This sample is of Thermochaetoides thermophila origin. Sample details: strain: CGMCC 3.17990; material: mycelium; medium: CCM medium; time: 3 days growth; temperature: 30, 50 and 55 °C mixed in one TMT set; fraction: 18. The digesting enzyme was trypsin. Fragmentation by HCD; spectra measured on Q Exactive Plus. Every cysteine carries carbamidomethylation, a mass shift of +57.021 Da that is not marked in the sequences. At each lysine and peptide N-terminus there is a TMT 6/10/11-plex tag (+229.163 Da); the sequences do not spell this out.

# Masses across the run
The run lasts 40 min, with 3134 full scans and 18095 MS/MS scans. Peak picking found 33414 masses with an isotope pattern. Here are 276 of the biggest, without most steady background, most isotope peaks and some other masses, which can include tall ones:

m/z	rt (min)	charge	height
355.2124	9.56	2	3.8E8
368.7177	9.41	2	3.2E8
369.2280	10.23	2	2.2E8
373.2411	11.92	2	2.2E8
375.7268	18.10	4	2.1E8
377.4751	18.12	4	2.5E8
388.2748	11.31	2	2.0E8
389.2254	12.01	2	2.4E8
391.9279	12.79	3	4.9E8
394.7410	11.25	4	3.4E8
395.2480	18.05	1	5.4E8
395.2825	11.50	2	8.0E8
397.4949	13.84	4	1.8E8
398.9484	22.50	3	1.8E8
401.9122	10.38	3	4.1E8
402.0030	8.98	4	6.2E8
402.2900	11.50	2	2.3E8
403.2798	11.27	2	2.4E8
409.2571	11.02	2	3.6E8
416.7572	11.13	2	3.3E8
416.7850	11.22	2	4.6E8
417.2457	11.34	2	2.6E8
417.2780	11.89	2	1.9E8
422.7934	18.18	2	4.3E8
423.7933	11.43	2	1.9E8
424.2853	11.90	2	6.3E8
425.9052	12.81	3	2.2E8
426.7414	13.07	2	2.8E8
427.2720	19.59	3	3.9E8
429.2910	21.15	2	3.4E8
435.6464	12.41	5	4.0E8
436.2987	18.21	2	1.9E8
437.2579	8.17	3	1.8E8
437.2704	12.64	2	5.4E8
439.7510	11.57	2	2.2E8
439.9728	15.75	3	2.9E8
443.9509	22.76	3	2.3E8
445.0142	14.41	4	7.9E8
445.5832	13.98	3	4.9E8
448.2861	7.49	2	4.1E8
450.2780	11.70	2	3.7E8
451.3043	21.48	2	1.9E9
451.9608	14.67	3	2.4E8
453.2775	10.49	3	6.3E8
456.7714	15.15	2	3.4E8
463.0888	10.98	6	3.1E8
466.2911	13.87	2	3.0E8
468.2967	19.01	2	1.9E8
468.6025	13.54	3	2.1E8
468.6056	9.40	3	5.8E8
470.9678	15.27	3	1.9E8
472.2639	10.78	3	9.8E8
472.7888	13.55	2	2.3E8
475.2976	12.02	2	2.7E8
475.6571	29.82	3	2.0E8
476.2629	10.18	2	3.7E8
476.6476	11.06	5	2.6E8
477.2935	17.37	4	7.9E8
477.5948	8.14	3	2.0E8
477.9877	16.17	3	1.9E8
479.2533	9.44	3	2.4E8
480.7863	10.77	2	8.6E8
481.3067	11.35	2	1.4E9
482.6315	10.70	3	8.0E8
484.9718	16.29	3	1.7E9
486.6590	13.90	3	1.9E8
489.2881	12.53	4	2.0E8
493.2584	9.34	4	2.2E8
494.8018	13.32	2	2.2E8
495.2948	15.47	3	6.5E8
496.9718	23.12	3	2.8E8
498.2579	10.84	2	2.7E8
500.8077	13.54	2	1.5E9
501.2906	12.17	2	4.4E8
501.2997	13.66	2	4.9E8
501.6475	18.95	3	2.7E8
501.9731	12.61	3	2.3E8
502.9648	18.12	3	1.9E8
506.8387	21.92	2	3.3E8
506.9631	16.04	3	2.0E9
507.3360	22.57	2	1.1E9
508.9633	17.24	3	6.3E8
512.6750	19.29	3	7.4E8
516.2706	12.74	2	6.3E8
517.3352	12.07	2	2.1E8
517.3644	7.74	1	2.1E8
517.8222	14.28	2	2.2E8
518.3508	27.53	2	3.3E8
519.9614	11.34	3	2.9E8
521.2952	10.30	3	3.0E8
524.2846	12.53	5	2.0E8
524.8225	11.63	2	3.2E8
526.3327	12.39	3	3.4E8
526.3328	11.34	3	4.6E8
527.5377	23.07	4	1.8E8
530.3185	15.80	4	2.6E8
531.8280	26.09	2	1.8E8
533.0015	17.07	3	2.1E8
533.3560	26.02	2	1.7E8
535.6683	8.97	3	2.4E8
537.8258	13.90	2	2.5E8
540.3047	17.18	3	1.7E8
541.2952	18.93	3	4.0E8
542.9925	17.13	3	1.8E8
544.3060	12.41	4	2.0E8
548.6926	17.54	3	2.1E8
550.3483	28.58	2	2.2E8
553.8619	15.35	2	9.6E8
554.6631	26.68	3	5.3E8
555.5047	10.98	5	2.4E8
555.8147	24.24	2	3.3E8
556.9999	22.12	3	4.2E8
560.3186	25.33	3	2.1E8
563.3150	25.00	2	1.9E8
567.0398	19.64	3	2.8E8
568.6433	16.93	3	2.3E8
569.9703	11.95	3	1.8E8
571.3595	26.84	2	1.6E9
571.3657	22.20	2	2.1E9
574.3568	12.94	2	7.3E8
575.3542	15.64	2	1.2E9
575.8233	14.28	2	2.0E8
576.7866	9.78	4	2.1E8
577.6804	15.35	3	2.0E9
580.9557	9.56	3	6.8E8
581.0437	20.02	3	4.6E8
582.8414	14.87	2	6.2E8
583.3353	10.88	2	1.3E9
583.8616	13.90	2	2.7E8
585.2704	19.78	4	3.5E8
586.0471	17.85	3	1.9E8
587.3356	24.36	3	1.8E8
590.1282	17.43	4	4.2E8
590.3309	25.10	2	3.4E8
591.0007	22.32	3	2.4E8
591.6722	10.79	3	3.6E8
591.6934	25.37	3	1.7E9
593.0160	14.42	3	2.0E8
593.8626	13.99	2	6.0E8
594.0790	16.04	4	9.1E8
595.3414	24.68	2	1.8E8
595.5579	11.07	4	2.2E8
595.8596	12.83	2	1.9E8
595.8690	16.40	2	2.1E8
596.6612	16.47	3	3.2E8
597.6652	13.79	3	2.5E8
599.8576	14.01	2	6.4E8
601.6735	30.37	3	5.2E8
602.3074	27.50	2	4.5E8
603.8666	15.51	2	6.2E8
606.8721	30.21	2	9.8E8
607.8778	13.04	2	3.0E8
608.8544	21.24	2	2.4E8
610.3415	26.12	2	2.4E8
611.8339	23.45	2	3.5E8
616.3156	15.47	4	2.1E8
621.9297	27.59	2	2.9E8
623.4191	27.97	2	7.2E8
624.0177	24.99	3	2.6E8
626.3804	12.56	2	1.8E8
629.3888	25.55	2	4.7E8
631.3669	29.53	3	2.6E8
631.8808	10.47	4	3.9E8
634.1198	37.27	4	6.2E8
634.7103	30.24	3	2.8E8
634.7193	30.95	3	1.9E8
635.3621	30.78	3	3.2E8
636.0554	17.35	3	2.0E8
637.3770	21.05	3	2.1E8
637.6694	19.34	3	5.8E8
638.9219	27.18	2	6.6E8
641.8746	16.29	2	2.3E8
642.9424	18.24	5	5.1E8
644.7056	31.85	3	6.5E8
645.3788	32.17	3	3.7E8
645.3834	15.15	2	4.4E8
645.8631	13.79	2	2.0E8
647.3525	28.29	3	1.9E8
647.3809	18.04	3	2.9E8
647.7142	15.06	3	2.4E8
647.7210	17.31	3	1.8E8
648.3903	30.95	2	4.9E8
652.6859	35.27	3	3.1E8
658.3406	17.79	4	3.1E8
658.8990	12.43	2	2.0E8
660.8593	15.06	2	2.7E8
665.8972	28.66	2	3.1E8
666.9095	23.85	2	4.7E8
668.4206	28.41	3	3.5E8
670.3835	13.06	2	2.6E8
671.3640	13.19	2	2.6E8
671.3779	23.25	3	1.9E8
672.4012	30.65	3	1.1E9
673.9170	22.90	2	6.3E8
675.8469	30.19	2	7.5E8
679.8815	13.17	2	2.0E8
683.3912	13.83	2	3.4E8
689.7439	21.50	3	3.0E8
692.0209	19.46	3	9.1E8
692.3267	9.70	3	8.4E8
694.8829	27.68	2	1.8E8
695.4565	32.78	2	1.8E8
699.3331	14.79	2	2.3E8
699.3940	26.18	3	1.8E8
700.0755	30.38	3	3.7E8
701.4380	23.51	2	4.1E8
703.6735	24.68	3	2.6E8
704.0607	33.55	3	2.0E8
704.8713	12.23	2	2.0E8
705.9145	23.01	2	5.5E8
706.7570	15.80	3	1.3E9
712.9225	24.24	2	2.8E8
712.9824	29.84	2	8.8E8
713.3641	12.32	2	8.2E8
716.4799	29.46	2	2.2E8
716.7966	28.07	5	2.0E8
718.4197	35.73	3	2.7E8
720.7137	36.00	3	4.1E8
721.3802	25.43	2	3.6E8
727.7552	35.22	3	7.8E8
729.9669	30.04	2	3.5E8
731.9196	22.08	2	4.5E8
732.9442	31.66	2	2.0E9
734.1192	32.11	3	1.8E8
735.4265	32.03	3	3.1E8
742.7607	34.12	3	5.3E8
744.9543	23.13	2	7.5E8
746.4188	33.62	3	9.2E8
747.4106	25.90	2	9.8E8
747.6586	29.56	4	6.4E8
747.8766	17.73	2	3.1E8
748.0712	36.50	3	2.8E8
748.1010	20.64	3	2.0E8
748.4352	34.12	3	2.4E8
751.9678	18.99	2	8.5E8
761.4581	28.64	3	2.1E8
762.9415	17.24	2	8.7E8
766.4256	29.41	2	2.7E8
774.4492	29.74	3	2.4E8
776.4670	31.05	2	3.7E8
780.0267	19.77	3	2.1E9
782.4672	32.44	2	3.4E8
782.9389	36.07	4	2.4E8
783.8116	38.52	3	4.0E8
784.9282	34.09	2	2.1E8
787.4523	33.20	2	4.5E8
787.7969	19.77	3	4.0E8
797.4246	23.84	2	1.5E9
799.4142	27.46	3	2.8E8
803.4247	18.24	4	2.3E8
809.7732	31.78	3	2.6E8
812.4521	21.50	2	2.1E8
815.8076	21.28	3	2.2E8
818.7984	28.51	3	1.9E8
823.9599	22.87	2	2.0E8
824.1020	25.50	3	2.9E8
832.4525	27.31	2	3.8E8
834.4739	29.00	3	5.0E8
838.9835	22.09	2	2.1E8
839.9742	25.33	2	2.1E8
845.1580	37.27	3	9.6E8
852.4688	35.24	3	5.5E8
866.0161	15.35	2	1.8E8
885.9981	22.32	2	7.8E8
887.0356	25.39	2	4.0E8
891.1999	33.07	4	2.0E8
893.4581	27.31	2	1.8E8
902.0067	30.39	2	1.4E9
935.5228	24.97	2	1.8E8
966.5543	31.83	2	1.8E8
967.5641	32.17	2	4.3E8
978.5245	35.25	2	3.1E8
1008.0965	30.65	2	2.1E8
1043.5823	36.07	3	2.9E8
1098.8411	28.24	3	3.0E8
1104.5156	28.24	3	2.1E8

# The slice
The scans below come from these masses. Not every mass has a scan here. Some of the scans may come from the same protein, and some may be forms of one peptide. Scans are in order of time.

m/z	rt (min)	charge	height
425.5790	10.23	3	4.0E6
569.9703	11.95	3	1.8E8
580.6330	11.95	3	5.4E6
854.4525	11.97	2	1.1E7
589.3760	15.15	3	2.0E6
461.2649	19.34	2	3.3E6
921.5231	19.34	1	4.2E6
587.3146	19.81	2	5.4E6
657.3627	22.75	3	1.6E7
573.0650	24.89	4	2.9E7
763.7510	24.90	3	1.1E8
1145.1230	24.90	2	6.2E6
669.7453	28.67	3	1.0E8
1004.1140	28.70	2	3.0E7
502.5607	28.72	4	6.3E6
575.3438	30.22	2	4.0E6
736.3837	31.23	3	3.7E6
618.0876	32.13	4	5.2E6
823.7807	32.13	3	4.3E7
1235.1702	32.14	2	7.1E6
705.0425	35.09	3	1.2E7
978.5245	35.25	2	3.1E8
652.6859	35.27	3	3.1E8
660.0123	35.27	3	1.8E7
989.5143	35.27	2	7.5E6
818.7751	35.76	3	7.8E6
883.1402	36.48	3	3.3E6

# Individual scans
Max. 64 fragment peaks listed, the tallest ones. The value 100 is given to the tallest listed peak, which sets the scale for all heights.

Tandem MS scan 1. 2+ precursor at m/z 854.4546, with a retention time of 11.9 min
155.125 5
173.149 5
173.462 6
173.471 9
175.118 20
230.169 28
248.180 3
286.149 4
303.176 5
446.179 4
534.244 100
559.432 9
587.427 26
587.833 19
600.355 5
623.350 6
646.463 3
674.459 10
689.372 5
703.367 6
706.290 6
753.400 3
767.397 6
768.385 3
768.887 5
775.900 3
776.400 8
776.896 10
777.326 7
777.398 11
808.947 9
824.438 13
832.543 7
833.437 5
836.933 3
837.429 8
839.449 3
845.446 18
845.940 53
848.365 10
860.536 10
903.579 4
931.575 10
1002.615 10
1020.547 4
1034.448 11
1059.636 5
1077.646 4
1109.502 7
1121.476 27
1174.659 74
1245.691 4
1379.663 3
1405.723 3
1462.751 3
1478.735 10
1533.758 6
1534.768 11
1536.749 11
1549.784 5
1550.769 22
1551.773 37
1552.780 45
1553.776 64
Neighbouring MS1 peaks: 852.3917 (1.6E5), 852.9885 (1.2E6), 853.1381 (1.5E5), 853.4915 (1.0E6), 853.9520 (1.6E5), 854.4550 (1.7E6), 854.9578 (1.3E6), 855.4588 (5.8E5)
ID: KSWAAGDACQR
ID confidence: near certain
Fragment assignments:
175.118: y1
230.169: cleaved tag
286.149: y2-17
303.176: y2
446.179: y3-17
534.244: y4
559.432: a1
587.427: b1
587.833: b7^2
623.350: b8^2
646.463: a2
674.459: b2
703.367: b9^2
706.290: y6
767.397: b10^2
777.326: y7
832.543: a3
845.446: parent-18^2
845.940: parent-17^2
848.365: y8
860.536: b3
903.579: a4
931.575: b4
1002.615: b5
1034.448: y9
1059.636: b6
1121.476: y10
1174.659: b7
1245.691: b8
1405.723: b9

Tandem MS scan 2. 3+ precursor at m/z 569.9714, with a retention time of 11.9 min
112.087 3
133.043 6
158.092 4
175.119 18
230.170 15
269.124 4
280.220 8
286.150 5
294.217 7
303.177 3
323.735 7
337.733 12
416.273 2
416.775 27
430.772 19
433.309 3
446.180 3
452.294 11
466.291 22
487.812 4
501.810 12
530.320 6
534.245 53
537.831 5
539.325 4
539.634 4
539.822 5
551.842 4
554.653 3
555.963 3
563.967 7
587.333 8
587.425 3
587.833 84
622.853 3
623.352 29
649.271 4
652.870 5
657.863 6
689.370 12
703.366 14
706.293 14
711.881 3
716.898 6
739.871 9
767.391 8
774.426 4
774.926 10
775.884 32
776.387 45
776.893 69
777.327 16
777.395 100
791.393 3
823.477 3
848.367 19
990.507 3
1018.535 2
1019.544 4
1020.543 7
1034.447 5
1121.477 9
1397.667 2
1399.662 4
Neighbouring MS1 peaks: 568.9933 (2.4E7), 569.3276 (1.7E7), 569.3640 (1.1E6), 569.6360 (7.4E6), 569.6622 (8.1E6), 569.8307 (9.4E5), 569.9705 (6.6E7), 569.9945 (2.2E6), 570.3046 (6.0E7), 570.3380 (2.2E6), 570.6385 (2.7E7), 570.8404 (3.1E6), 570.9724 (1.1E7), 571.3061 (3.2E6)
Same neutral mass as scan 1, in a different charge state and at about the same time. The peaks in common include scan 1's y1, y2, y4, y6, y7, y8, y9 and y10.
ID: KSWAAGDACQR
ID confidence: near certain
Fragment assignments:
112.087: immonium R-17
133.043: immonium C(cam)
158.092: y1-17
175.119: y1
230.170: cleaved tag
286.150: y2-17
294.217: b1^2
303.177: y2
337.733: b2^2
430.772: b3^2
446.180: y3-17
466.291: b4^2
501.810: b5^2
530.320: b6^2
534.245: y4
563.967: parent-18^3
587.425: b1
587.833: b7^2
623.352: b8^2
649.271: y5
703.366: b9^2
706.293: y6
767.391: b10^2
777.327: y7
848.367: y8
1034.447: y9
1121.477: y10

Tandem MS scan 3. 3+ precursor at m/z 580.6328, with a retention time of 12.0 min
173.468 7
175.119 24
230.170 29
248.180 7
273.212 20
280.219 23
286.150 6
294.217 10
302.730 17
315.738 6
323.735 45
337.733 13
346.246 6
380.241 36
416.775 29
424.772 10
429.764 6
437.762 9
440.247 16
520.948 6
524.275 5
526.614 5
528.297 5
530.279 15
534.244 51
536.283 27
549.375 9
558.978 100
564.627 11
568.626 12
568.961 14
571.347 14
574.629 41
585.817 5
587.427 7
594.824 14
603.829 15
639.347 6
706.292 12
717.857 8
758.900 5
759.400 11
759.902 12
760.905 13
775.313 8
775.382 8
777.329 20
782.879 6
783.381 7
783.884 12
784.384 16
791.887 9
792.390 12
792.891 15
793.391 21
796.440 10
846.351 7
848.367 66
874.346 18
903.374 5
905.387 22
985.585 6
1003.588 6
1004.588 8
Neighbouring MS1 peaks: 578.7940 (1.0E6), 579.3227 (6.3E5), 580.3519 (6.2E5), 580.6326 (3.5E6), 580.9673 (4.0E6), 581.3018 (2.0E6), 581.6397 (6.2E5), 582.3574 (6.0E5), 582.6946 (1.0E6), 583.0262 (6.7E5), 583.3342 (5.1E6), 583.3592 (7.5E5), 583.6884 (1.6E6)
Compared with scan 1, the neutral mass is about 31.98 Da heavier. Shared peaks include scan 1's b1, y1, y4, y6, y7 and y8. Moved by the same mass, divided by the ion's charge: that scan's b7^2 to 603.829, b8^2 to 639.347.
ID: KSW[Dioxidation]AAGDACQR
ID confidence: very likely
Fragment assignments:
175.119: y1
230.170: cleaved tag
286.150: y2-17
294.217: b1^2
337.733: b2^2
437.762: b3-18^2
534.244: y4
574.629: parent-18^3
587.427: b1
594.824: b7-18^2
603.829: b7^2
639.347: b8^2
706.292: y6
777.329: y7
848.367: y8

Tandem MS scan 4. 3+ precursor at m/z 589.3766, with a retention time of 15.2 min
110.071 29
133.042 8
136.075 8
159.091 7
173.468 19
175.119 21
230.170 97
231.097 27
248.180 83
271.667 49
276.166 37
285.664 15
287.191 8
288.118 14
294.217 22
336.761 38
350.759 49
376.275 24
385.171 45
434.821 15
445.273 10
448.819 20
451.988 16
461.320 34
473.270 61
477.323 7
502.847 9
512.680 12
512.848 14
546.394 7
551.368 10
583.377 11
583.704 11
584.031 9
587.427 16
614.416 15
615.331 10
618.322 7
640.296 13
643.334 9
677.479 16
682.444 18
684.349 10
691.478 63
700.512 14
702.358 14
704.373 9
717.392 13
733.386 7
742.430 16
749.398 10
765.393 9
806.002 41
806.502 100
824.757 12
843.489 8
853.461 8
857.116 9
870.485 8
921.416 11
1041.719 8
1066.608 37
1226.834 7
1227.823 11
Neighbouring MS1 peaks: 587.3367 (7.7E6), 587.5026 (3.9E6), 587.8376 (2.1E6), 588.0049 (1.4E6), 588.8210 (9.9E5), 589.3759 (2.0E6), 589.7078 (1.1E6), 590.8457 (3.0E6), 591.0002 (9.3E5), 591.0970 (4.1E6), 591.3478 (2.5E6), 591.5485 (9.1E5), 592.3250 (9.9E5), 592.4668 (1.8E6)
ID: KIPVQKPGPD
ID confidence: near certain
Fragment assignments:
230.170: cleaved tag
231.097: y2
288.118: y3
294.217: b1^2
350.759: b2^2
385.171: y4
448.819: b4^2
512.848: b5^2
583.377: parent-18^3
583.704: parent-17^3
587.427: b1
682.444: PVQK internal
691.478: b6^2
700.512: b2
742.430: y5
853.461: y6-17
870.485: y6
1066.608: y8

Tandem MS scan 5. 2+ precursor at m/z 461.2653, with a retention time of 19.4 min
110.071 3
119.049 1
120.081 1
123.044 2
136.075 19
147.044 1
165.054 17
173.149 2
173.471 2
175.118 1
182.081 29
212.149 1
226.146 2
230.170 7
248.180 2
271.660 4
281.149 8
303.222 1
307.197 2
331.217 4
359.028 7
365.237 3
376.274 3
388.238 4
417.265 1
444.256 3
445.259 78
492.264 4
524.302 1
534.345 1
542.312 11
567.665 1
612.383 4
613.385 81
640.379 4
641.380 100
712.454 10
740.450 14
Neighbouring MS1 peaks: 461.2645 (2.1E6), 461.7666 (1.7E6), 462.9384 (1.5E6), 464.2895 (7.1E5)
ID: TGGPVVY
ID confidence: near certain
Fragment assignments:
136.075: immonium Y
182.081: y1
230.170: cleaved tag
281.149: y2
303.222: a1
331.217: b1
388.238: b2
417.265: a3
445.259: b3
524.302: b4-18
542.312: b4
613.385: a5
641.380: b5
712.454: a6
740.450: b6

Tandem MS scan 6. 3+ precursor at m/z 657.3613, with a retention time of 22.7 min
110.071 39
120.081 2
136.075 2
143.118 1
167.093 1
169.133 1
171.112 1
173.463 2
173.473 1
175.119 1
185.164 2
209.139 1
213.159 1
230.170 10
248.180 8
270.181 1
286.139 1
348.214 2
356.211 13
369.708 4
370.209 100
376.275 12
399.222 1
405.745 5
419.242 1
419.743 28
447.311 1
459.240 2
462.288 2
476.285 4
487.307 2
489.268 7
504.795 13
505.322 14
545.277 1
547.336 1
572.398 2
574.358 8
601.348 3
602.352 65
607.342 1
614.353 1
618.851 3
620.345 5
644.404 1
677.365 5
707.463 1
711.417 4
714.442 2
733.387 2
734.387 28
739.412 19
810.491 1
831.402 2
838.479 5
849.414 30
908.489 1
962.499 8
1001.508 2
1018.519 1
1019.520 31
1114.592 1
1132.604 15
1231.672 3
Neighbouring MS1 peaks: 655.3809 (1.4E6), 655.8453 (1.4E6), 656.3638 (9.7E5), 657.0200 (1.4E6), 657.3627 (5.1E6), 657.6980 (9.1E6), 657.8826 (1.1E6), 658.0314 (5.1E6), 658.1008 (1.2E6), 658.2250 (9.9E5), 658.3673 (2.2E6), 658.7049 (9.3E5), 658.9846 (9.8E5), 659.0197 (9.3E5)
ID: AMGLHVIGIDGGDEK
ID confidence: near certain
Fragment assignments:
110.071: immonium H
143.118: GL-28 internal
171.112: GL internal
185.164: VI-28 internal
213.159: VI internal
230.170: cleaved tag
270.181: VIG internal
286.139: GID internal
370.209: b5^2
376.275: y1
399.222: IGID internal
419.743: b6^2
476.285: b7^2
487.307: y2-18
489.268: b3
504.795: b8^2
505.322: y2
574.358: a4
602.352: b4
618.851: b10^2
620.345: y3
677.365: y4
711.417: a5
733.387: b13^2
734.387: y5
739.412: b5
831.402: y6-18
838.479: b6
849.414: y6
962.499: y7
1001.508: y8-18
1019.520: y8
1114.592: y9-18
1132.604: y9
1231.672: y10

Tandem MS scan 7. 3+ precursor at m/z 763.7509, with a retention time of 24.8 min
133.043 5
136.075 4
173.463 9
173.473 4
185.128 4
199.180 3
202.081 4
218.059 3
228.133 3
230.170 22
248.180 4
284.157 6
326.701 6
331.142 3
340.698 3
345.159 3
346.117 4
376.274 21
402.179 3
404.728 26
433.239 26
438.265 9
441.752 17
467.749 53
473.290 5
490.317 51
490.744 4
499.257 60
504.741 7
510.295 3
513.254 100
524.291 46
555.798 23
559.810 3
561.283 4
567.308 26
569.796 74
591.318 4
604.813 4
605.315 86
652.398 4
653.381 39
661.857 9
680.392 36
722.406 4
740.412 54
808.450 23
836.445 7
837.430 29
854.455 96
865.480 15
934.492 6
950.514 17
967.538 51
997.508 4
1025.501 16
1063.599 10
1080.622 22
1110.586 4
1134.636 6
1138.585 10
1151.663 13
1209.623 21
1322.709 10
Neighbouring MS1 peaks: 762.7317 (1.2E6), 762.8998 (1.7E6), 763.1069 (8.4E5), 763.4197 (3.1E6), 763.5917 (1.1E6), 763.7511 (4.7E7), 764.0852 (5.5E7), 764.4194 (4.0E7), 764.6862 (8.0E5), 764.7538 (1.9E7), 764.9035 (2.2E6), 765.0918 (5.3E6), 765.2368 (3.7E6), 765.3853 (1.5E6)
ID: AHEIQGCLALLNSYNK
ID confidence: near certain
Fragment assignments:
133.043: immonium C(cam)
136.075: immonium Y
185.128: LA internal
202.081: NS internal
218.059: GC internal
228.133: LN internal
230.170: cleaved tag
284.157: b3^2
331.142: GCL internal
340.698: b4^2
345.159: CLA internal
346.117: QGC internal
376.274: y1
402.179: GCLA internal
404.728: b5^2
433.239: b6^2
438.265: b2
473.290: y2-17
490.317: y2
504.741: b7-17^2
513.254: b7^2
561.283: b8-17^2
567.308: b3
569.796: b8^2
605.315: b9^2
652.398: a4
653.381: y3
661.857: b10^2
680.392: b4
722.406: y4-18
740.412: y4
808.450: b5
836.445: y5-18
837.430: y5-17
854.455: y5
950.514: y6-17
967.538: y6
997.508: a7
1025.501: b7
1063.599: y7-17
1080.622: y7
1110.586: a8
1134.636: y8-17
1138.585: b8
1151.663: y8
1209.623: b9
1322.709: b10

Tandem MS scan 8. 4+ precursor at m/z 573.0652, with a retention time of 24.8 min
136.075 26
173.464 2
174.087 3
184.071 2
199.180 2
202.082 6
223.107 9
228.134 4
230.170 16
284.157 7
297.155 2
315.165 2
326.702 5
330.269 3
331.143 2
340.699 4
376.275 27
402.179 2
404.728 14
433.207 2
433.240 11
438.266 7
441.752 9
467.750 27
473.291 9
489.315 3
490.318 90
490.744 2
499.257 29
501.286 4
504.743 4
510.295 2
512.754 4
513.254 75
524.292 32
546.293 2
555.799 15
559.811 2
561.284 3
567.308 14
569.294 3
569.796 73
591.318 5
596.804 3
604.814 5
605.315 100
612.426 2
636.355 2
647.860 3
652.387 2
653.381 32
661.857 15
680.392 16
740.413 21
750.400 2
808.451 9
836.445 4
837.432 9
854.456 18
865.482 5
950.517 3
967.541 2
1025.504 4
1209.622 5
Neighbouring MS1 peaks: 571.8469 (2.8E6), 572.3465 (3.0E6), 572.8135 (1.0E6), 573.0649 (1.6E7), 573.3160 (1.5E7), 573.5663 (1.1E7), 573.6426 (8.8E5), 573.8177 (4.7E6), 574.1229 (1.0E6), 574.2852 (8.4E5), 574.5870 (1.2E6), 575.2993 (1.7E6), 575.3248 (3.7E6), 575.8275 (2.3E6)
Same neutral mass as scan 7, in a different charge state and at about the same time. Shared peaks include that scan's b9^2, b10^2, y1, y2, y3, y4, y5 and y6.
ID: AHEIQGCLALLNSYNK
ID confidence: near certain
Fragment assignments:
136.075: immonium Y
174.087: NS-28 internal
184.071: NS-18 internal
202.082: NS internal
228.134: LN internal
230.170: cleaved tag
284.157: b3^2
297.155: LNS-18 internal
315.165: LNS internal
331.143: GCL internal
340.699: b4^2
376.275: y1
402.179: GCLA internal
404.728: b5^2
433.240: b6^2
438.266: b2
473.291: y2-17
490.318: y2
504.743: b7-17^2
513.254: b7^2
561.284: b8-17^2
567.308: b3
569.796: b8^2
596.804: b9-17^2
605.315: b9^2
636.355: y3-17
653.381: y3
661.857: b10^2
680.392: b4
740.413: y4
808.451: b5
836.445: y5-18
837.432: y5-17
854.456: y5
950.517: y6-17
967.541: y6
1025.504: b7
1209.622: b9

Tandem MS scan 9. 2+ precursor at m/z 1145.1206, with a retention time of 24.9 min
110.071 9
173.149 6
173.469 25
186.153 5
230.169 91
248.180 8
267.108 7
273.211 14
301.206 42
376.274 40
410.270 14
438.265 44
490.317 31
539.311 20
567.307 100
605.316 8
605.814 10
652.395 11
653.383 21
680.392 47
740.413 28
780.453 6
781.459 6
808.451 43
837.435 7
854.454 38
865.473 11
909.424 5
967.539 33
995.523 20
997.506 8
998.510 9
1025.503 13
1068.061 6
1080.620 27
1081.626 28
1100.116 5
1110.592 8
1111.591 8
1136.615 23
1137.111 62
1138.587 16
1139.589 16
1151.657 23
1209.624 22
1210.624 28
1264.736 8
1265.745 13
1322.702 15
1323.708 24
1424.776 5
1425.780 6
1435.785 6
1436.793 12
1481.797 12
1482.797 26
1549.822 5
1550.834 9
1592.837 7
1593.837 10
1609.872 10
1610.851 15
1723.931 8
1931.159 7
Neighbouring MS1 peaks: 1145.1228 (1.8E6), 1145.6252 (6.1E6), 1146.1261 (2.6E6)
Same neutral mass as scan 7, at another charge and at about the same time. Recurring here: scan 7's y1, y2, y3, y4, y5, y6, y7 and y8.
ID: AHEIQGCLALLNSYNK
ID confidence: near certain
Fragment assignments:
110.071: immonium H
230.169: cleaved tag
267.108: HE internal
273.211: a1
301.206: b1
376.274: y1
410.270: a2
438.265: b2
490.317: y2
539.311: a3
567.307: b3
605.316: b9^2
605.814: b9^2 M+1
652.395: a4
653.383: y3
680.392: b4
740.413: y4
780.453: a5
781.459: a5 M+1
808.451: b5
837.435: y5-17
854.454: y5
865.473: b6
967.539: y6
997.506: a7
998.510: a7 M+1
1025.503: b7
1080.620: y7
1081.626: y7 M+1
1110.592: a8
1111.591: a8 M+1
1136.615: parent-17^2
1138.587: b8
1139.589: b8 M+1
1151.657: y8
1209.624: b9
1210.624: b9 M+1
1264.736: y9
1322.702: b10
1424.776: y10
1425.780: y10 M+1
1435.785: b11
1481.797: y11
1549.822: b12
1550.834: b12 M+1
1592.837: y12-17
1593.837: y12-17 M+1

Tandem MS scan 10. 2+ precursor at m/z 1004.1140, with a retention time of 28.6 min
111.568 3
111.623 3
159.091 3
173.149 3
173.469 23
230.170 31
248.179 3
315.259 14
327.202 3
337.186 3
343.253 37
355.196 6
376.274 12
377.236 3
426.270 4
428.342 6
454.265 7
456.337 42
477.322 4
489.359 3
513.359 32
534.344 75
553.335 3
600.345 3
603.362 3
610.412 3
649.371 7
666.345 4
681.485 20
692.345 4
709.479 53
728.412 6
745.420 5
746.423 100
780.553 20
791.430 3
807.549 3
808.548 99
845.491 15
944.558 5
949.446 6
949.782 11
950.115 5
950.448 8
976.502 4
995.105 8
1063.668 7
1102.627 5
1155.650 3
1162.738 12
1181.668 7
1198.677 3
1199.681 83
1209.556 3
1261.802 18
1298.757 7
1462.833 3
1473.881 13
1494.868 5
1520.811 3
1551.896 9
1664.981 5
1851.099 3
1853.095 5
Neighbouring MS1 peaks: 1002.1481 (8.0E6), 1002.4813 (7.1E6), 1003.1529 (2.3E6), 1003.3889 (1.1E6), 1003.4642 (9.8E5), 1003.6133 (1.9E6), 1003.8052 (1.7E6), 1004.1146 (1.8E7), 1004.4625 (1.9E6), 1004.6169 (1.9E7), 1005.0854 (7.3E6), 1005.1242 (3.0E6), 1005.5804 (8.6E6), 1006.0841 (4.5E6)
ID: LLGPVVPGTVVPN[Deamidated]GTK
ID confidence: near certain
Fragment assignments:
230.170: cleaved tag
315.259: a1
343.253: b1
355.196: VPGT internal
376.274: y1
428.342: a2
454.265: PGTVV internal
456.337: b2
477.322: y2
513.359: b3
534.344: y3
600.345: y10^2
610.412: b4
649.371: y4
681.485: a5
709.479: b5
728.412: y5-18
746.423: y5
780.553: a6
808.548: b6
845.491: y6
944.558: y7
995.105: parent-18^2
1063.668: b9
1102.627: y9
1162.738: b10
1181.668: y10-18
1199.681: y10
1261.802: b11
1298.757: y11
1473.881: b13
1494.868: y13
1551.896: y14
1664.981: y15

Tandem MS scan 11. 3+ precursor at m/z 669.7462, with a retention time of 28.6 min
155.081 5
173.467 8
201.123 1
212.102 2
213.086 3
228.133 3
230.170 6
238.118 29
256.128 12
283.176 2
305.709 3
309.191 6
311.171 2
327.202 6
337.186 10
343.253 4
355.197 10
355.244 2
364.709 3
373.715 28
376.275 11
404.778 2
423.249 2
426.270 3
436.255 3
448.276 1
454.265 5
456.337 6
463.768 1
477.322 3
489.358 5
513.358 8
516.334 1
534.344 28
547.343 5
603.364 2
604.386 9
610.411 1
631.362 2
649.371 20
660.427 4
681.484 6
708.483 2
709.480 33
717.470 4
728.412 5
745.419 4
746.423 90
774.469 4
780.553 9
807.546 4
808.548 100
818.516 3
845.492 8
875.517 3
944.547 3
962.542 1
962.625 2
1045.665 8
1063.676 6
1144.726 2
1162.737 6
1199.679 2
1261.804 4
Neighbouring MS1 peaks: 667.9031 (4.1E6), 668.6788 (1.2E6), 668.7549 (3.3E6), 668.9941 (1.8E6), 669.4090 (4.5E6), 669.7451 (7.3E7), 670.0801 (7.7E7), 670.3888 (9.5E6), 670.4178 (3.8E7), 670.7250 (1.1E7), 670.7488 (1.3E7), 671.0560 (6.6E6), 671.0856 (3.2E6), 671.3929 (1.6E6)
The same neutral mass as scan 10, at another charge and at about the same time. Recurring here: scan 10's b11, y1, y2, y3, y4, y5, y6 and y10.
ID: LLGPVVPGTVVPN[Deamidated]GTK
ID confidence: near certain
Fragment assignments:
155.081: GP internal
201.123: TV internal
213.086: PN[Deamidated] internal
230.170: cleaved tag
238.118: PGT-18 internal
256.128: PGT internal
343.253: b1
355.197: VPGT internal
364.709: y5-18^2
373.715: y5^2
376.275: y1
423.249: y6^2
454.265: PGTVV internal
456.337: b2
477.322: y2
513.358: b3
516.334: y3-18
534.344: y3
610.411: b4
631.362: y4-18
649.371: y4
681.484: a5
709.480: b5
728.412: y5-18
746.423: y5
780.553: a6
808.548: b6
845.492: y6
962.625: b8
1045.665: b9-18
1063.676: b9
1144.726: b10-18
1162.737: b10
1199.679: y10
1261.804: b11

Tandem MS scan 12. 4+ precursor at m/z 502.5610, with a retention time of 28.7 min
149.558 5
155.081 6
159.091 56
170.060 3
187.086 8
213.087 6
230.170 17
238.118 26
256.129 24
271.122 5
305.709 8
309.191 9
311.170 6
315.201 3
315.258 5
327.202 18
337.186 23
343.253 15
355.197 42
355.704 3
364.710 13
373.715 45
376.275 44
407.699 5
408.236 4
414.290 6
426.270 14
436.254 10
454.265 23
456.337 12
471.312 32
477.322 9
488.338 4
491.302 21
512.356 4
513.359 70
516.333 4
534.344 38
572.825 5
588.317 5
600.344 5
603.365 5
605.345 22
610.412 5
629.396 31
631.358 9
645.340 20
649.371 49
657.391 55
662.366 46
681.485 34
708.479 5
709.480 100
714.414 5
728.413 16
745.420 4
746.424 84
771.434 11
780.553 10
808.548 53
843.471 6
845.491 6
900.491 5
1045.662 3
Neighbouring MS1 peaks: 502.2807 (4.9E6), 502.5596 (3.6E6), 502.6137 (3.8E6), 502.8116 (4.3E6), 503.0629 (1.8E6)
Same neutral mass as scan 10, at another charge and at about the same time. Shared peaks include scan 10's b6, y1, y2, y3, y4, y5, y6 and y10^2.
ID: LLGPVVPGTVVPN[Deamidated]GTK
ID confidence: near certain
Fragment assignments:
155.081: GP internal
213.087: PN[Deamidated] internal
230.170: cleaved tag
238.118: PGT-18 internal
256.129: PGT internal
315.258: a1
343.253: b1
355.197: VPGT internal
364.710: y5-18^2
373.715: y5^2
376.275: y1
454.265: PGTVV internal
456.337: b2
477.322: y2
513.359: b3
516.333: y3-18
534.344: y3
600.344: y10^2
610.412: b4
631.358: y4-18
649.371: y4
681.485: a5
709.480: b5
728.413: y5-18
746.424: y5
780.553: a6
808.548: b6
845.491: y6
1045.662: b9-18

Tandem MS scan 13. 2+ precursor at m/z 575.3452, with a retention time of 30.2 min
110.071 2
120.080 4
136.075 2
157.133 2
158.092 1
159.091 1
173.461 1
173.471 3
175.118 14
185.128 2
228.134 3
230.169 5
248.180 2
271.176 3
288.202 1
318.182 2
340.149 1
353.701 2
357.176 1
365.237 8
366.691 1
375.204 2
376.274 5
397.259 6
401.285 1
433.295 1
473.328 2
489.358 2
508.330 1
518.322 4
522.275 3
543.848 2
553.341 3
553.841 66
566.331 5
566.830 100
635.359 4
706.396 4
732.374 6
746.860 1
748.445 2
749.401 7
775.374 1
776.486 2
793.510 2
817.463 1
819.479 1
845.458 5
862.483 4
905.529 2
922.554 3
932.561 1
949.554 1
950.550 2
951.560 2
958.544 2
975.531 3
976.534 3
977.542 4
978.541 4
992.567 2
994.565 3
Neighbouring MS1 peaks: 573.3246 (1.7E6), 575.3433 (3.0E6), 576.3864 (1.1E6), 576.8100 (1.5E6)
ID: IYENILR
ID confidence: very likely
Fragment assignments:
136.075: immonium Y
158.092: y1-17
175.118: y1
228.134: NI internal
230.169: cleaved tag
271.176: y2-17
288.202: y2
357.176: ENI internal
401.285: y3
566.830: parent-17^2
635.359: b3
732.374: b4-17
749.401: b4
845.458: b5-17
862.483: b5
958.544: b6-17

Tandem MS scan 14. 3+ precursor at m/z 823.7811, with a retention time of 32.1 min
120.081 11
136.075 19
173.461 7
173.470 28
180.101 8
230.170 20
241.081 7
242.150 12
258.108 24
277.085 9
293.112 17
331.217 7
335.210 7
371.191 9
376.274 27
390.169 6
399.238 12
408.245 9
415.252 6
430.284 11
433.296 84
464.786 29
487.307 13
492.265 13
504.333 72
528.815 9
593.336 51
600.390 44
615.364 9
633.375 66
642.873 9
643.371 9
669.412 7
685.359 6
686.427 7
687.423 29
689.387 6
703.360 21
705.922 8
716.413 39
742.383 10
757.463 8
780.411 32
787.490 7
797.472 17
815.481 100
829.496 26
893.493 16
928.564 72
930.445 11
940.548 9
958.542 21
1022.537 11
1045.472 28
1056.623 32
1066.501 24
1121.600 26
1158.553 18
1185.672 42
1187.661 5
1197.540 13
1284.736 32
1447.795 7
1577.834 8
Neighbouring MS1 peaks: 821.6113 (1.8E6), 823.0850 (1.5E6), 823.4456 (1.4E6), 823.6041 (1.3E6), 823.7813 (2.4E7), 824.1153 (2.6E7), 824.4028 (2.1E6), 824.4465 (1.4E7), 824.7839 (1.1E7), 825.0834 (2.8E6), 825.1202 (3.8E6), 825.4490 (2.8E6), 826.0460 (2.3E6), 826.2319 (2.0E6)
ID: TVGLSQLQEVYELM[Oxidation]EAGK
ID confidence: near certain
Fragment assignments:
136.075: immonium Y
230.170: cleaved tag
242.150: QL internal
258.108: QE internal
277.085: M[Oxidation]E internal
293.112: YE internal
331.217: b1
371.191: LQE internal
376.274: y1
390.169: ELM[Oxidation] internal
430.284: b2
433.296: y2
487.307: b3
504.333: y3
600.390: b4
615.364: y4-18
633.375: y4
669.412: b5-18
687.423: b5
716.413: y5-64
780.411: y5
787.490: a6
797.472: b6-18
815.481: b6
829.496: y6-64
893.493: y6
928.564: b7
958.542: y7-64
1022.537: y7
1056.623: b8
1121.600: y8-64
1185.672: b9
1284.736: b10
1447.795: b11

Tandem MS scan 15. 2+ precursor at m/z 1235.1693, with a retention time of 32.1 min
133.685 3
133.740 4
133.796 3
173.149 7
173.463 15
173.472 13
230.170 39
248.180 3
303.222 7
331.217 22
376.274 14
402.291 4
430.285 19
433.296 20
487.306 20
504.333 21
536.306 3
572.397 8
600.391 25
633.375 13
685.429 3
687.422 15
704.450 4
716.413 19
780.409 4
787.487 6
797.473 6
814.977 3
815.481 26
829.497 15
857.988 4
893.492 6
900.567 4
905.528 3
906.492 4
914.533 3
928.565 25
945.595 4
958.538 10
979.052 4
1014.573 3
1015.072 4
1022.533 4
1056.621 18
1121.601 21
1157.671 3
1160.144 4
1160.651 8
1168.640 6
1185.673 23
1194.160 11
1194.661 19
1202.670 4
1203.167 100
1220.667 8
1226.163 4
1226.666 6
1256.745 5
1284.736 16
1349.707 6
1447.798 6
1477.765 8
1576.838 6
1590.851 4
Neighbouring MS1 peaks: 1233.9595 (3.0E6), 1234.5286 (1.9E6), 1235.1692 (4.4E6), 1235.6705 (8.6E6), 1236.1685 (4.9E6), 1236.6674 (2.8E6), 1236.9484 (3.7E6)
The same neutral mass as scan 14, at another charge and at about the same time. Recurring here: that scan's b11, y1, y2, y3, y4, y5, y6 and y7.
ID: TVGLSQLQEVYELM[Oxidation]EAGK
ID confidence: near certain
Fragment assignments:
230.170: cleaved tag
303.222: a1
331.217: b1
376.274: y1
402.291: a2
430.285: b2
433.296: y2
487.306: b3
504.333: y3
572.397: a4
600.391: b4
633.375: y4
687.422: b5
716.413: y5-64
780.409: y5
787.487: a6
797.473: b6-18
815.481: b6
829.497: y6-64
893.492: y6
900.567: a7
928.565: b7
958.538: y7-64
1022.533: y7
1056.621: b8
1121.601: y8-64
1157.671: a9
1168.640: b9-17
1185.673: b9
1203.167: parent-64^2
1220.667: y9-64
1226.163: parent-18^2
1226.666: parent-18^2 M+1
1256.745: a10
1284.736: b10
1349.707: y10-64
1447.798: b11
1477.765: y11-64
1576.838: b12
1590.851: y12-64

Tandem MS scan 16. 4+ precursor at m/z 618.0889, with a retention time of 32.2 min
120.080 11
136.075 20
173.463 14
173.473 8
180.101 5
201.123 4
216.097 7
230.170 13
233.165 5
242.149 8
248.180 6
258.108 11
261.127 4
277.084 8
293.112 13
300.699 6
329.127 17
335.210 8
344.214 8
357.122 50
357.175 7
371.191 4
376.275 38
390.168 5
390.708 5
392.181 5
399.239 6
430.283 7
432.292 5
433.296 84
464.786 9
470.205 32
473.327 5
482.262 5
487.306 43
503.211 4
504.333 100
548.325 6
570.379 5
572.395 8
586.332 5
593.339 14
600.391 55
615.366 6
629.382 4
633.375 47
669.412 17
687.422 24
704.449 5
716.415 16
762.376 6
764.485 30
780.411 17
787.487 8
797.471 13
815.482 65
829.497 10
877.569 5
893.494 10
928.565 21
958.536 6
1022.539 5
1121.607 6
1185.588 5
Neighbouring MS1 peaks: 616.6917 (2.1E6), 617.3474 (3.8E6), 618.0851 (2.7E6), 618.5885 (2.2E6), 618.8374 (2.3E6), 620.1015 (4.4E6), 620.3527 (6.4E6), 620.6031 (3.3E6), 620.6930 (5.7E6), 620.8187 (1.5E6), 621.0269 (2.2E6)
Same neutral mass as scan 15, at another charge and at about the same time. The peaks in common include that scan's b7, y1, y2, y3, y4, y5, y6 and y7.
ID: TVGLSQLQEVYELM[Oxidation]EAGK
ID confidence: near certain
Fragment assignments:
136.075: immonium Y
201.123: LS internal
216.097: SQ internal
230.170: cleaved tag
242.149: QL internal
258.108: QE internal
261.127: LM[Oxidation] internal
277.084: M[Oxidation]E internal
293.112: YE internal
357.175: QEV internal
371.191: LQE internal
376.275: y1
390.168: ELM[Oxidation] internal
390.708: y5^2
392.181: EVY internal
430.283: b2
433.296: y2
487.306: b3
504.333: y3
572.395: a4
600.391: b4
615.366: y4-18
633.375: y4
669.412: b5-18
687.422: b5
716.415: y5-64
762.376: y11-18^2
780.411: y5
787.487: a6
797.471: b6-18
815.482: b6
829.497: y6-64
893.494: y6
928.565: b7
958.536: y7-64
1022.539: y7
1121.607: y8-64

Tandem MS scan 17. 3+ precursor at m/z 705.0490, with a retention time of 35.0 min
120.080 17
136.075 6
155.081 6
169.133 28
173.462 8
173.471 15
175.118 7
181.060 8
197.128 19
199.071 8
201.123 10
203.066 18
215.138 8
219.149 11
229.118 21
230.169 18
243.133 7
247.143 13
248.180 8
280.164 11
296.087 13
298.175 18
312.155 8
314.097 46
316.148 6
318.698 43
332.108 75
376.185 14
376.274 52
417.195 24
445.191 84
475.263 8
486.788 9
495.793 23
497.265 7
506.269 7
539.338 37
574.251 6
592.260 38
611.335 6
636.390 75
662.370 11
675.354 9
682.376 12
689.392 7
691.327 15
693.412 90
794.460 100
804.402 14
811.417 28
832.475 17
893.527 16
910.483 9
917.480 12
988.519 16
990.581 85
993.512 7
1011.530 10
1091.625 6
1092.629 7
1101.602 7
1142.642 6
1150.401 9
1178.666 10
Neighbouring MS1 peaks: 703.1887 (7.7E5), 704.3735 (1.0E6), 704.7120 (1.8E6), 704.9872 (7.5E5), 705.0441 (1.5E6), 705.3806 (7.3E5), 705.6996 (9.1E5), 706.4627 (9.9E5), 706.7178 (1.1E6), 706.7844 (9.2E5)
ID: FYAAEVTLALEYLHSR as its M+1 isotope
ID confidence: very likely
Fragment assignments:
120.080: immonium F
136.075: immonium Y
175.118: y1
230.169: cleaved tag
611.335: b3
675.354: y5
682.376: b4
804.402: y6
811.417: b5
910.483: b6
917.480: y7
988.519: y8
993.512: b7-18
1011.530: b7
1101.602: y9

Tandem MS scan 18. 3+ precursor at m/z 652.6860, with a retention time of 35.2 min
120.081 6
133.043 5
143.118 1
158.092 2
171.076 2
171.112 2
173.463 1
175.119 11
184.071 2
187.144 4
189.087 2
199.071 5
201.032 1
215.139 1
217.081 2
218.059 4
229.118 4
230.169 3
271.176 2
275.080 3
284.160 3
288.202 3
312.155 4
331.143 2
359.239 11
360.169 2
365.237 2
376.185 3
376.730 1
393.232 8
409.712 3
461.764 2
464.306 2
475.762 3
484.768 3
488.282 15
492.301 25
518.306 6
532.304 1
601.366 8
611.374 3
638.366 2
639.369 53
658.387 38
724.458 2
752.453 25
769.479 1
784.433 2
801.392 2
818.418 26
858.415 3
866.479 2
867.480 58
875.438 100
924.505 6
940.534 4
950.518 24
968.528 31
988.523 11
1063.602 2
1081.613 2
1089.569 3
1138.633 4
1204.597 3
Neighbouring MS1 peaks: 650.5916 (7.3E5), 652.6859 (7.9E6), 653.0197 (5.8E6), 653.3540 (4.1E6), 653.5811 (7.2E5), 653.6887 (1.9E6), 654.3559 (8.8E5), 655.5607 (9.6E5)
ID: YVFLDTLGCGLEALR
ID confidence: near certain
Fragment assignments:
120.081: immonium F
133.043: immonium C(cam)
143.118: LG-28 internal
158.092: y1-17
171.112: LG internal
175.119: y1
187.144: TL-28 internal
189.087: DT-28 internal
199.071: DT-18 internal
215.139: TL internal
217.081: DT internal
218.059: GC internal
229.118: LD internal
230.169: cleaved tag
271.176: y2-17
275.080: GCG internal
288.202: y2
331.143: LGC internal
359.239: y3
365.237: a1
376.185: FLD internal
393.232: b1
409.712: y7^2
464.306: a2
488.282: y4
492.301: b2
601.366: y5
611.374: a3
639.369: b3
658.387: y6
724.458: a4
752.453: b4
801.392: y7-17
818.418: y7
858.415: y8-17
867.480: b5
875.438: y8
940.534: a6
950.518: b6-18
968.528: b6
988.523: y9
1063.602: b7-18
1081.613: b7
1089.569: y10
1138.633: b8
1204.597: y11

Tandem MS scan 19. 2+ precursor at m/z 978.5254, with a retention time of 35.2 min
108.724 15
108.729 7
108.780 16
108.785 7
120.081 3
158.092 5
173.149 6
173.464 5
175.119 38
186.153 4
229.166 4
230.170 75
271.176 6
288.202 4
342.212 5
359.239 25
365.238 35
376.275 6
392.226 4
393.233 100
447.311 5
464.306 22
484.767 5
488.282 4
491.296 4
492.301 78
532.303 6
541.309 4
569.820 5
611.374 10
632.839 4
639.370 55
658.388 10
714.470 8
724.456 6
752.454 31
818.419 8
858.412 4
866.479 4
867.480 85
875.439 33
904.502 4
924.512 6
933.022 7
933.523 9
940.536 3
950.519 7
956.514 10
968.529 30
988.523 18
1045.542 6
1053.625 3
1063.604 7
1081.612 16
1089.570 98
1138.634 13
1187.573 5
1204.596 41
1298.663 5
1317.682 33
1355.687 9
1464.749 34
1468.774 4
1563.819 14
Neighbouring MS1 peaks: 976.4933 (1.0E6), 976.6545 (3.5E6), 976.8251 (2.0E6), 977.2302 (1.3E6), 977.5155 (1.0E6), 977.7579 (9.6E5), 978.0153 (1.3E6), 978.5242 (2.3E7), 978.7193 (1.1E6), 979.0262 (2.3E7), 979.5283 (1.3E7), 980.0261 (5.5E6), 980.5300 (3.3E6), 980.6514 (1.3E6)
The same neutral mass as scan 18, at another charge and at about the same time. The peaks in common include scan 18's y3, y4, y6, y7, y8, y9, y10 and y11.
ID: YVFLDTLGCGLEALR
ID confidence: near certain
Fragment assignments:
120.081: immonium F
158.092: y1-17
175.119: y1
230.170: cleaved tag
271.176: y2-17
288.202: y2
342.212: y3-17
359.239: y3
365.238: a1
393.233: b1
464.306: a2
488.282: y4
492.301: b2
611.374: a3
639.370: b3
658.388: y6
724.456: a4
752.454: b4
818.419: y7
858.412: y8-17
867.480: b5
875.439: y8
940.536: a6
950.519: b6-18
968.529: b6
988.523: y9
1063.604: b7-18
1081.612: b7
1089.570: y10
1138.634: b8
1187.573: y11-17
1204.596: y11
1298.663: b9
1317.682: y12
1355.687: b10
1464.749: y13
1468.774: b11
1563.819: y14

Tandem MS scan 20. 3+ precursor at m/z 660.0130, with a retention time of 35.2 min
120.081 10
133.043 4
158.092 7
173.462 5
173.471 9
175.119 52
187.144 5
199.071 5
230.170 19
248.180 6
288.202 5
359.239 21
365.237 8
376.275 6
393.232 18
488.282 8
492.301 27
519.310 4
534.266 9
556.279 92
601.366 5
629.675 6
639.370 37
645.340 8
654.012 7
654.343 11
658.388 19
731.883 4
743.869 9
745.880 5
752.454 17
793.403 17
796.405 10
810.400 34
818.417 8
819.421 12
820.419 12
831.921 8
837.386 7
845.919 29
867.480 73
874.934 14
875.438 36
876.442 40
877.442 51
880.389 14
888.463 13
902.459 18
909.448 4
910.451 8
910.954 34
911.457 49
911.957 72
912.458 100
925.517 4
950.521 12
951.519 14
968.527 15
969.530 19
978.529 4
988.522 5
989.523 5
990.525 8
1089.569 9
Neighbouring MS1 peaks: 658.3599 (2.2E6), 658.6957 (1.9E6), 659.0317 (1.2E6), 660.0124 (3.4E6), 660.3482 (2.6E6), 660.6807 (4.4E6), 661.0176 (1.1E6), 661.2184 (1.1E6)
Compared with scan 19, this peptide measures about 21.98 Da heavier. Recurring here: scan 19's y2, y3, y4, y6, y7, y8, y9 and y10.
ID: YVFLDTLGCGLEALR, carrying a sodium ion in place of a proton (+21.982 Da) at an undetermined site
ID confidence: very likely
Fragment assignments:
120.081: immonium F
133.043: immonium C(cam)
158.092: y1-17
175.119: y1
230.170: cleaved tag
288.202: y2
359.239: y3
365.237: a1
393.232: b1
488.282: y4
492.301: b2
601.366: y5
639.370: b3
654.012: parent-18^3
654.343: parent-17^3
658.388: y6
743.869: y13^2
752.454: b4
793.403: y14^2
818.417: y7
875.438: y8
876.442: y8 M+1
988.522: y9
989.523: y9 M+1
1089.569: y10

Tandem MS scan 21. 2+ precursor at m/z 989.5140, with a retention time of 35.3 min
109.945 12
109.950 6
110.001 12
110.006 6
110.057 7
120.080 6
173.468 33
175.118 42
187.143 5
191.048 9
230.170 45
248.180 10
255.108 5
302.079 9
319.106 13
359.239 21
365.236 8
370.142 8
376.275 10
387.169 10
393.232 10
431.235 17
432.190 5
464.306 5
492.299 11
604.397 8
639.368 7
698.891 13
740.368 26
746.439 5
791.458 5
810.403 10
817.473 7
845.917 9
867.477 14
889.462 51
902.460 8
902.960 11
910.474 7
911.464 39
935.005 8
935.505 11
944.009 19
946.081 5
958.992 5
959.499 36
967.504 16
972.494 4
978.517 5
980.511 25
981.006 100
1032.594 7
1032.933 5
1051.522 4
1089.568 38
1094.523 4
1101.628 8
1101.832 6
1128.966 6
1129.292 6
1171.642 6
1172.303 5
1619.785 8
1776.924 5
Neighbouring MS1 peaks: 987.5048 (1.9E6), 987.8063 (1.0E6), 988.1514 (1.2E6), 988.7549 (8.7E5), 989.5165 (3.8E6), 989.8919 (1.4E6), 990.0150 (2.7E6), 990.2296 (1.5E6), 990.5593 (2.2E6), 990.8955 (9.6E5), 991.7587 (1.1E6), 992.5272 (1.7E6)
ID: YVFLDTLGCGLEALR, carrying a sodium ion in place of a proton (+21.982 Da) at an undetermined site
ID confidence: toss-up
Fragment assignments:
120.080: immonium F
175.118: y1
230.170: cleaved tag
359.239: y3
365.236: a1
393.232: b1
432.190: TLGC internal
464.306: a2
492.299: b2
639.368: b3
889.462: b5
972.494: b6-18
980.511: parent-18^2
981.006: parent-17^2
1089.568: y10
1619.785: b12

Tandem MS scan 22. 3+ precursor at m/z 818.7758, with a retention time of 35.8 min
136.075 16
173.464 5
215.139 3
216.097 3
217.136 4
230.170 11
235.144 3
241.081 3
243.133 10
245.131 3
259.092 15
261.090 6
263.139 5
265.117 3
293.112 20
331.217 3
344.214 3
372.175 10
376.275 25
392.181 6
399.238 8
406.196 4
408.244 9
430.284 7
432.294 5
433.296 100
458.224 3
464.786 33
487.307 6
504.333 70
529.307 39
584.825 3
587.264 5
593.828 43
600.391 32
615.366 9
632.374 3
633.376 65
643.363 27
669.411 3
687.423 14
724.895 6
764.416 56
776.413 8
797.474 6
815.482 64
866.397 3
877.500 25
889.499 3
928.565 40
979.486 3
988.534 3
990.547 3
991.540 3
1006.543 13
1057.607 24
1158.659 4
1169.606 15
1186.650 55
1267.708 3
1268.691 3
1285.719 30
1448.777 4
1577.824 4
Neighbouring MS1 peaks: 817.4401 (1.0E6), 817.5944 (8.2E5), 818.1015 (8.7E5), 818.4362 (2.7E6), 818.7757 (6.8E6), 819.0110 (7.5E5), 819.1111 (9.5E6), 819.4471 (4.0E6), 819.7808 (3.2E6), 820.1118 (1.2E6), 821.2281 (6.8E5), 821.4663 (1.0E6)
Compared with scan 14, the neutral mass is about 15.02 Da lighter. The peaks in common include that scan's b4, b5, b6, b7, y1, y2, y3 and y4.
ID: TVGLSQLQ[Deamidated]EVYELMEAGK
ID confidence: near certain
Fragment assignments:
136.075: immonium Y
215.139: LQ[Deamidated]-28 internal
216.097: SQ internal
217.136: LM-28 internal
230.170: cleaved tag
235.144: VY-28 internal
241.081: Q[Deamidated]E-18 internal
243.133: LQ[Deamidated] internal
245.131: LM internal
259.092: Q[Deamidated]E internal
261.090: ME internal
263.139: VY internal
265.117: YE-28 internal
293.112: YE internal
331.217: b1
372.175: LQ[Deamidated]E internal
376.275: y1
392.181: EVY internal
406.196: YEL internal
430.284: b2
433.296: y2
458.224: SQLQ[Deamidated] internal
487.307: b3
504.333: y3
600.391: b4
615.366: y4-18
633.376: y4
669.411: b5-18
687.423: b5
764.416: y5
797.474: b6-18
815.482: b6
877.500: y6
928.565: b7
988.534: y7-18
1006.543: y7
1057.607: b8
1158.659: a9
1169.606: y8
1186.650: b9
1267.708: b10-18
1285.719: b10
1448.777: b11
1577.824: b12

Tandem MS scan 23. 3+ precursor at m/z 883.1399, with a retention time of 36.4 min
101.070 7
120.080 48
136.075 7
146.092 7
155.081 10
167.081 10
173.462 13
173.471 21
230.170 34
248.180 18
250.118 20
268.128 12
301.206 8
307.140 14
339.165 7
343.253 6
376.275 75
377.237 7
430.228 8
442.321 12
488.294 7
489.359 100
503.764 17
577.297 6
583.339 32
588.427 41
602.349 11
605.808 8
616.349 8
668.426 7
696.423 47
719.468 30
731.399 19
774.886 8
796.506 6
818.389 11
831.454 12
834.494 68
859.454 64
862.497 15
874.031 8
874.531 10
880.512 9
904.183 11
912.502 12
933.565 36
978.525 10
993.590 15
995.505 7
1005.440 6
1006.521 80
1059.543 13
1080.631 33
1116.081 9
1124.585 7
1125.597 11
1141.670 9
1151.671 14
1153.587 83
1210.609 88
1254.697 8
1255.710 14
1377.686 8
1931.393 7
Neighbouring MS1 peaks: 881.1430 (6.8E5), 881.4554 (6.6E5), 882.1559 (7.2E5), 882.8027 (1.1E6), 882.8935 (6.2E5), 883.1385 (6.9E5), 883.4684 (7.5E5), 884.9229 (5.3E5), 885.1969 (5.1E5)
ID: LVCEQFFGPSTAFVDMVIK as its M+1 isotope
ID confidence: near certain
Fragment assignments:
101.070: immonium Q
120.080: immonium F
155.081: GP internal
230.170: cleaved tag
343.253: b1
376.275: y1
442.321: b2
489.359: y2
588.427: y3
602.349: b3
719.468: y4
731.399: b4
831.454: a5
834.494: y5
859.454: b5
933.565: y6
978.525: a6
1006.521: b6
1080.631: y7
1125.597: a7
1151.671: y8
1153.587: b7
1210.609: b8

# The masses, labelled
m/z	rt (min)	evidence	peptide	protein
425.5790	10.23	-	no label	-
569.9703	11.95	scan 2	KSWAAGDACQR	2-methylcitrate dehydratase-like protein (G0S1D1)
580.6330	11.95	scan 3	KSW[Dioxidation]AAGDACQR	2-methylcitrate dehydratase-like protein (G0S1D1)
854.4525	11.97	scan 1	KSWAAGDACQR	2-methylcitrate dehydratase-like protein (G0S1D1)
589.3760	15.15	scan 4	KIPVQKPGPD	alcohol dehydrogenase (G0RXX4)
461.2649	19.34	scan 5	TGGPVVY	alcohol dehydrogenase (G0RXX4)
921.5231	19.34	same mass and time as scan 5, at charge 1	TGGPVVY	alcohol dehydrogenase (G0RXX4)
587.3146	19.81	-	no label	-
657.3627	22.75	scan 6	AMGLHVIGIDGGDEK	alcohol dehydrogenase (G0RXX4)
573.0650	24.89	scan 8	AHEIQGCLALLNSYNK	2-methylcitrate dehydratase-like protein (G0S1D1)
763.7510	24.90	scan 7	AHEIQGCLALLNSYNK	2-methylcitrate dehydratase-like protein (G0S1D1)
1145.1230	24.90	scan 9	AHEIQGCLALLNSYNK	2-methylcitrate dehydratase-like protein (G0S1D1)
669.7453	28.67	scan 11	LLGPVVPGTVVPN[Deamidated]GTK	2-methylcitrate dehydratase-like protein (G0S1D1)
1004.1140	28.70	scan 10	LLGPVVPGTVVPN[Deamidated]GTK	2-methylcitrate dehydratase-like protein (G0S1D1)
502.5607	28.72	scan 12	LLGPVVPGTVVPN[Deamidated]GTK	2-methylcitrate dehydratase-like protein (G0S1D1)
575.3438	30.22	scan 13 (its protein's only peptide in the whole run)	IYENILR	cAMP-dependent protein kinase (G0S518) (rests on one peptide)
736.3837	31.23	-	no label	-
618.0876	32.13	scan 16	TVGLSQLQEVYELM[Oxidation]EAGK	alcohol dehydrogenase (G0RXX4)
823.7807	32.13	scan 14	TVGLSQLQEVYELM[Oxidation]EAGK	alcohol dehydrogenase (G0RXX4)
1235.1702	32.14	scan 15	TVGLSQLQEVYELM[Oxidation]EAGK	alcohol dehydrogenase (G0RXX4)
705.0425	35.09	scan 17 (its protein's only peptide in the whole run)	FYAAEVTLALEYLHSR as its M+1 isotope	cAMP-dependent protein kinase (G0S518) (rests on one peptide)
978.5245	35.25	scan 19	YVFLDTLGCGLEALR	2-methylcitrate dehydratase-like protein (G0S1D1)
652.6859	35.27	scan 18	YVFLDTLGCGLEALR	2-methylcitrate dehydratase-like protein (G0S1D1)
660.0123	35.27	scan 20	YVFLDTLGCGLEALR + a sodium ion in place of a proton (+21.982 Da) (site open)	2-methylcitrate dehydratase-like protein (G0S1D1)
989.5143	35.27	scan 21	YVFLDTLGCGLEALR, carrying a sodium ion in place of a proton (+21.982 Da) at an undetermined site (only a guess)	2-methylcitrate dehydratase-like protein (G0S1D1), if the peptide is right
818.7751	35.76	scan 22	TVGLSQLQ[Deamidated]EVYELMEAGK	alcohol dehydrogenase (G0RXX4)
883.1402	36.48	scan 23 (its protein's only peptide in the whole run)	LVCEQFFGPSTAFVDMVIK as its M+1 isotope	116 kDa u5 small nuclear ribonucleoprotein component-like protein (G0SBV2) (rests on one peptide)

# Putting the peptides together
- Scans 1, 2, 3, 7, 8, 9, 10, 11, 12, 18, 19 and 20: 4 peptides of 2-methylcitrate dehydratase-like protein (CTHT_0013170, G0S1D1, Chaetomium thermophilum). These scans cover residues 108-122, 129-144, 224-239 and 294-304 of its 566 residues. Scan 21 may belong here too.
- Scans 4, 5, 6, 14, 15, 16 and 22: 4 peptides of alcohol dehydrogenase (CTHT_0004620, G0RXX4, Chaetomium thermophilum). These scans cover residues 18-24, 26-35, 196-210 and 325-342 of its 353 residues.
- Scans 13 and 17: 2 peptides of cAMP-dependent protein kinase (CTHT_0023760, G0S518, Chaetomium thermophilum). These scans cover residues 292-307 and 394-400 of its 501 residues.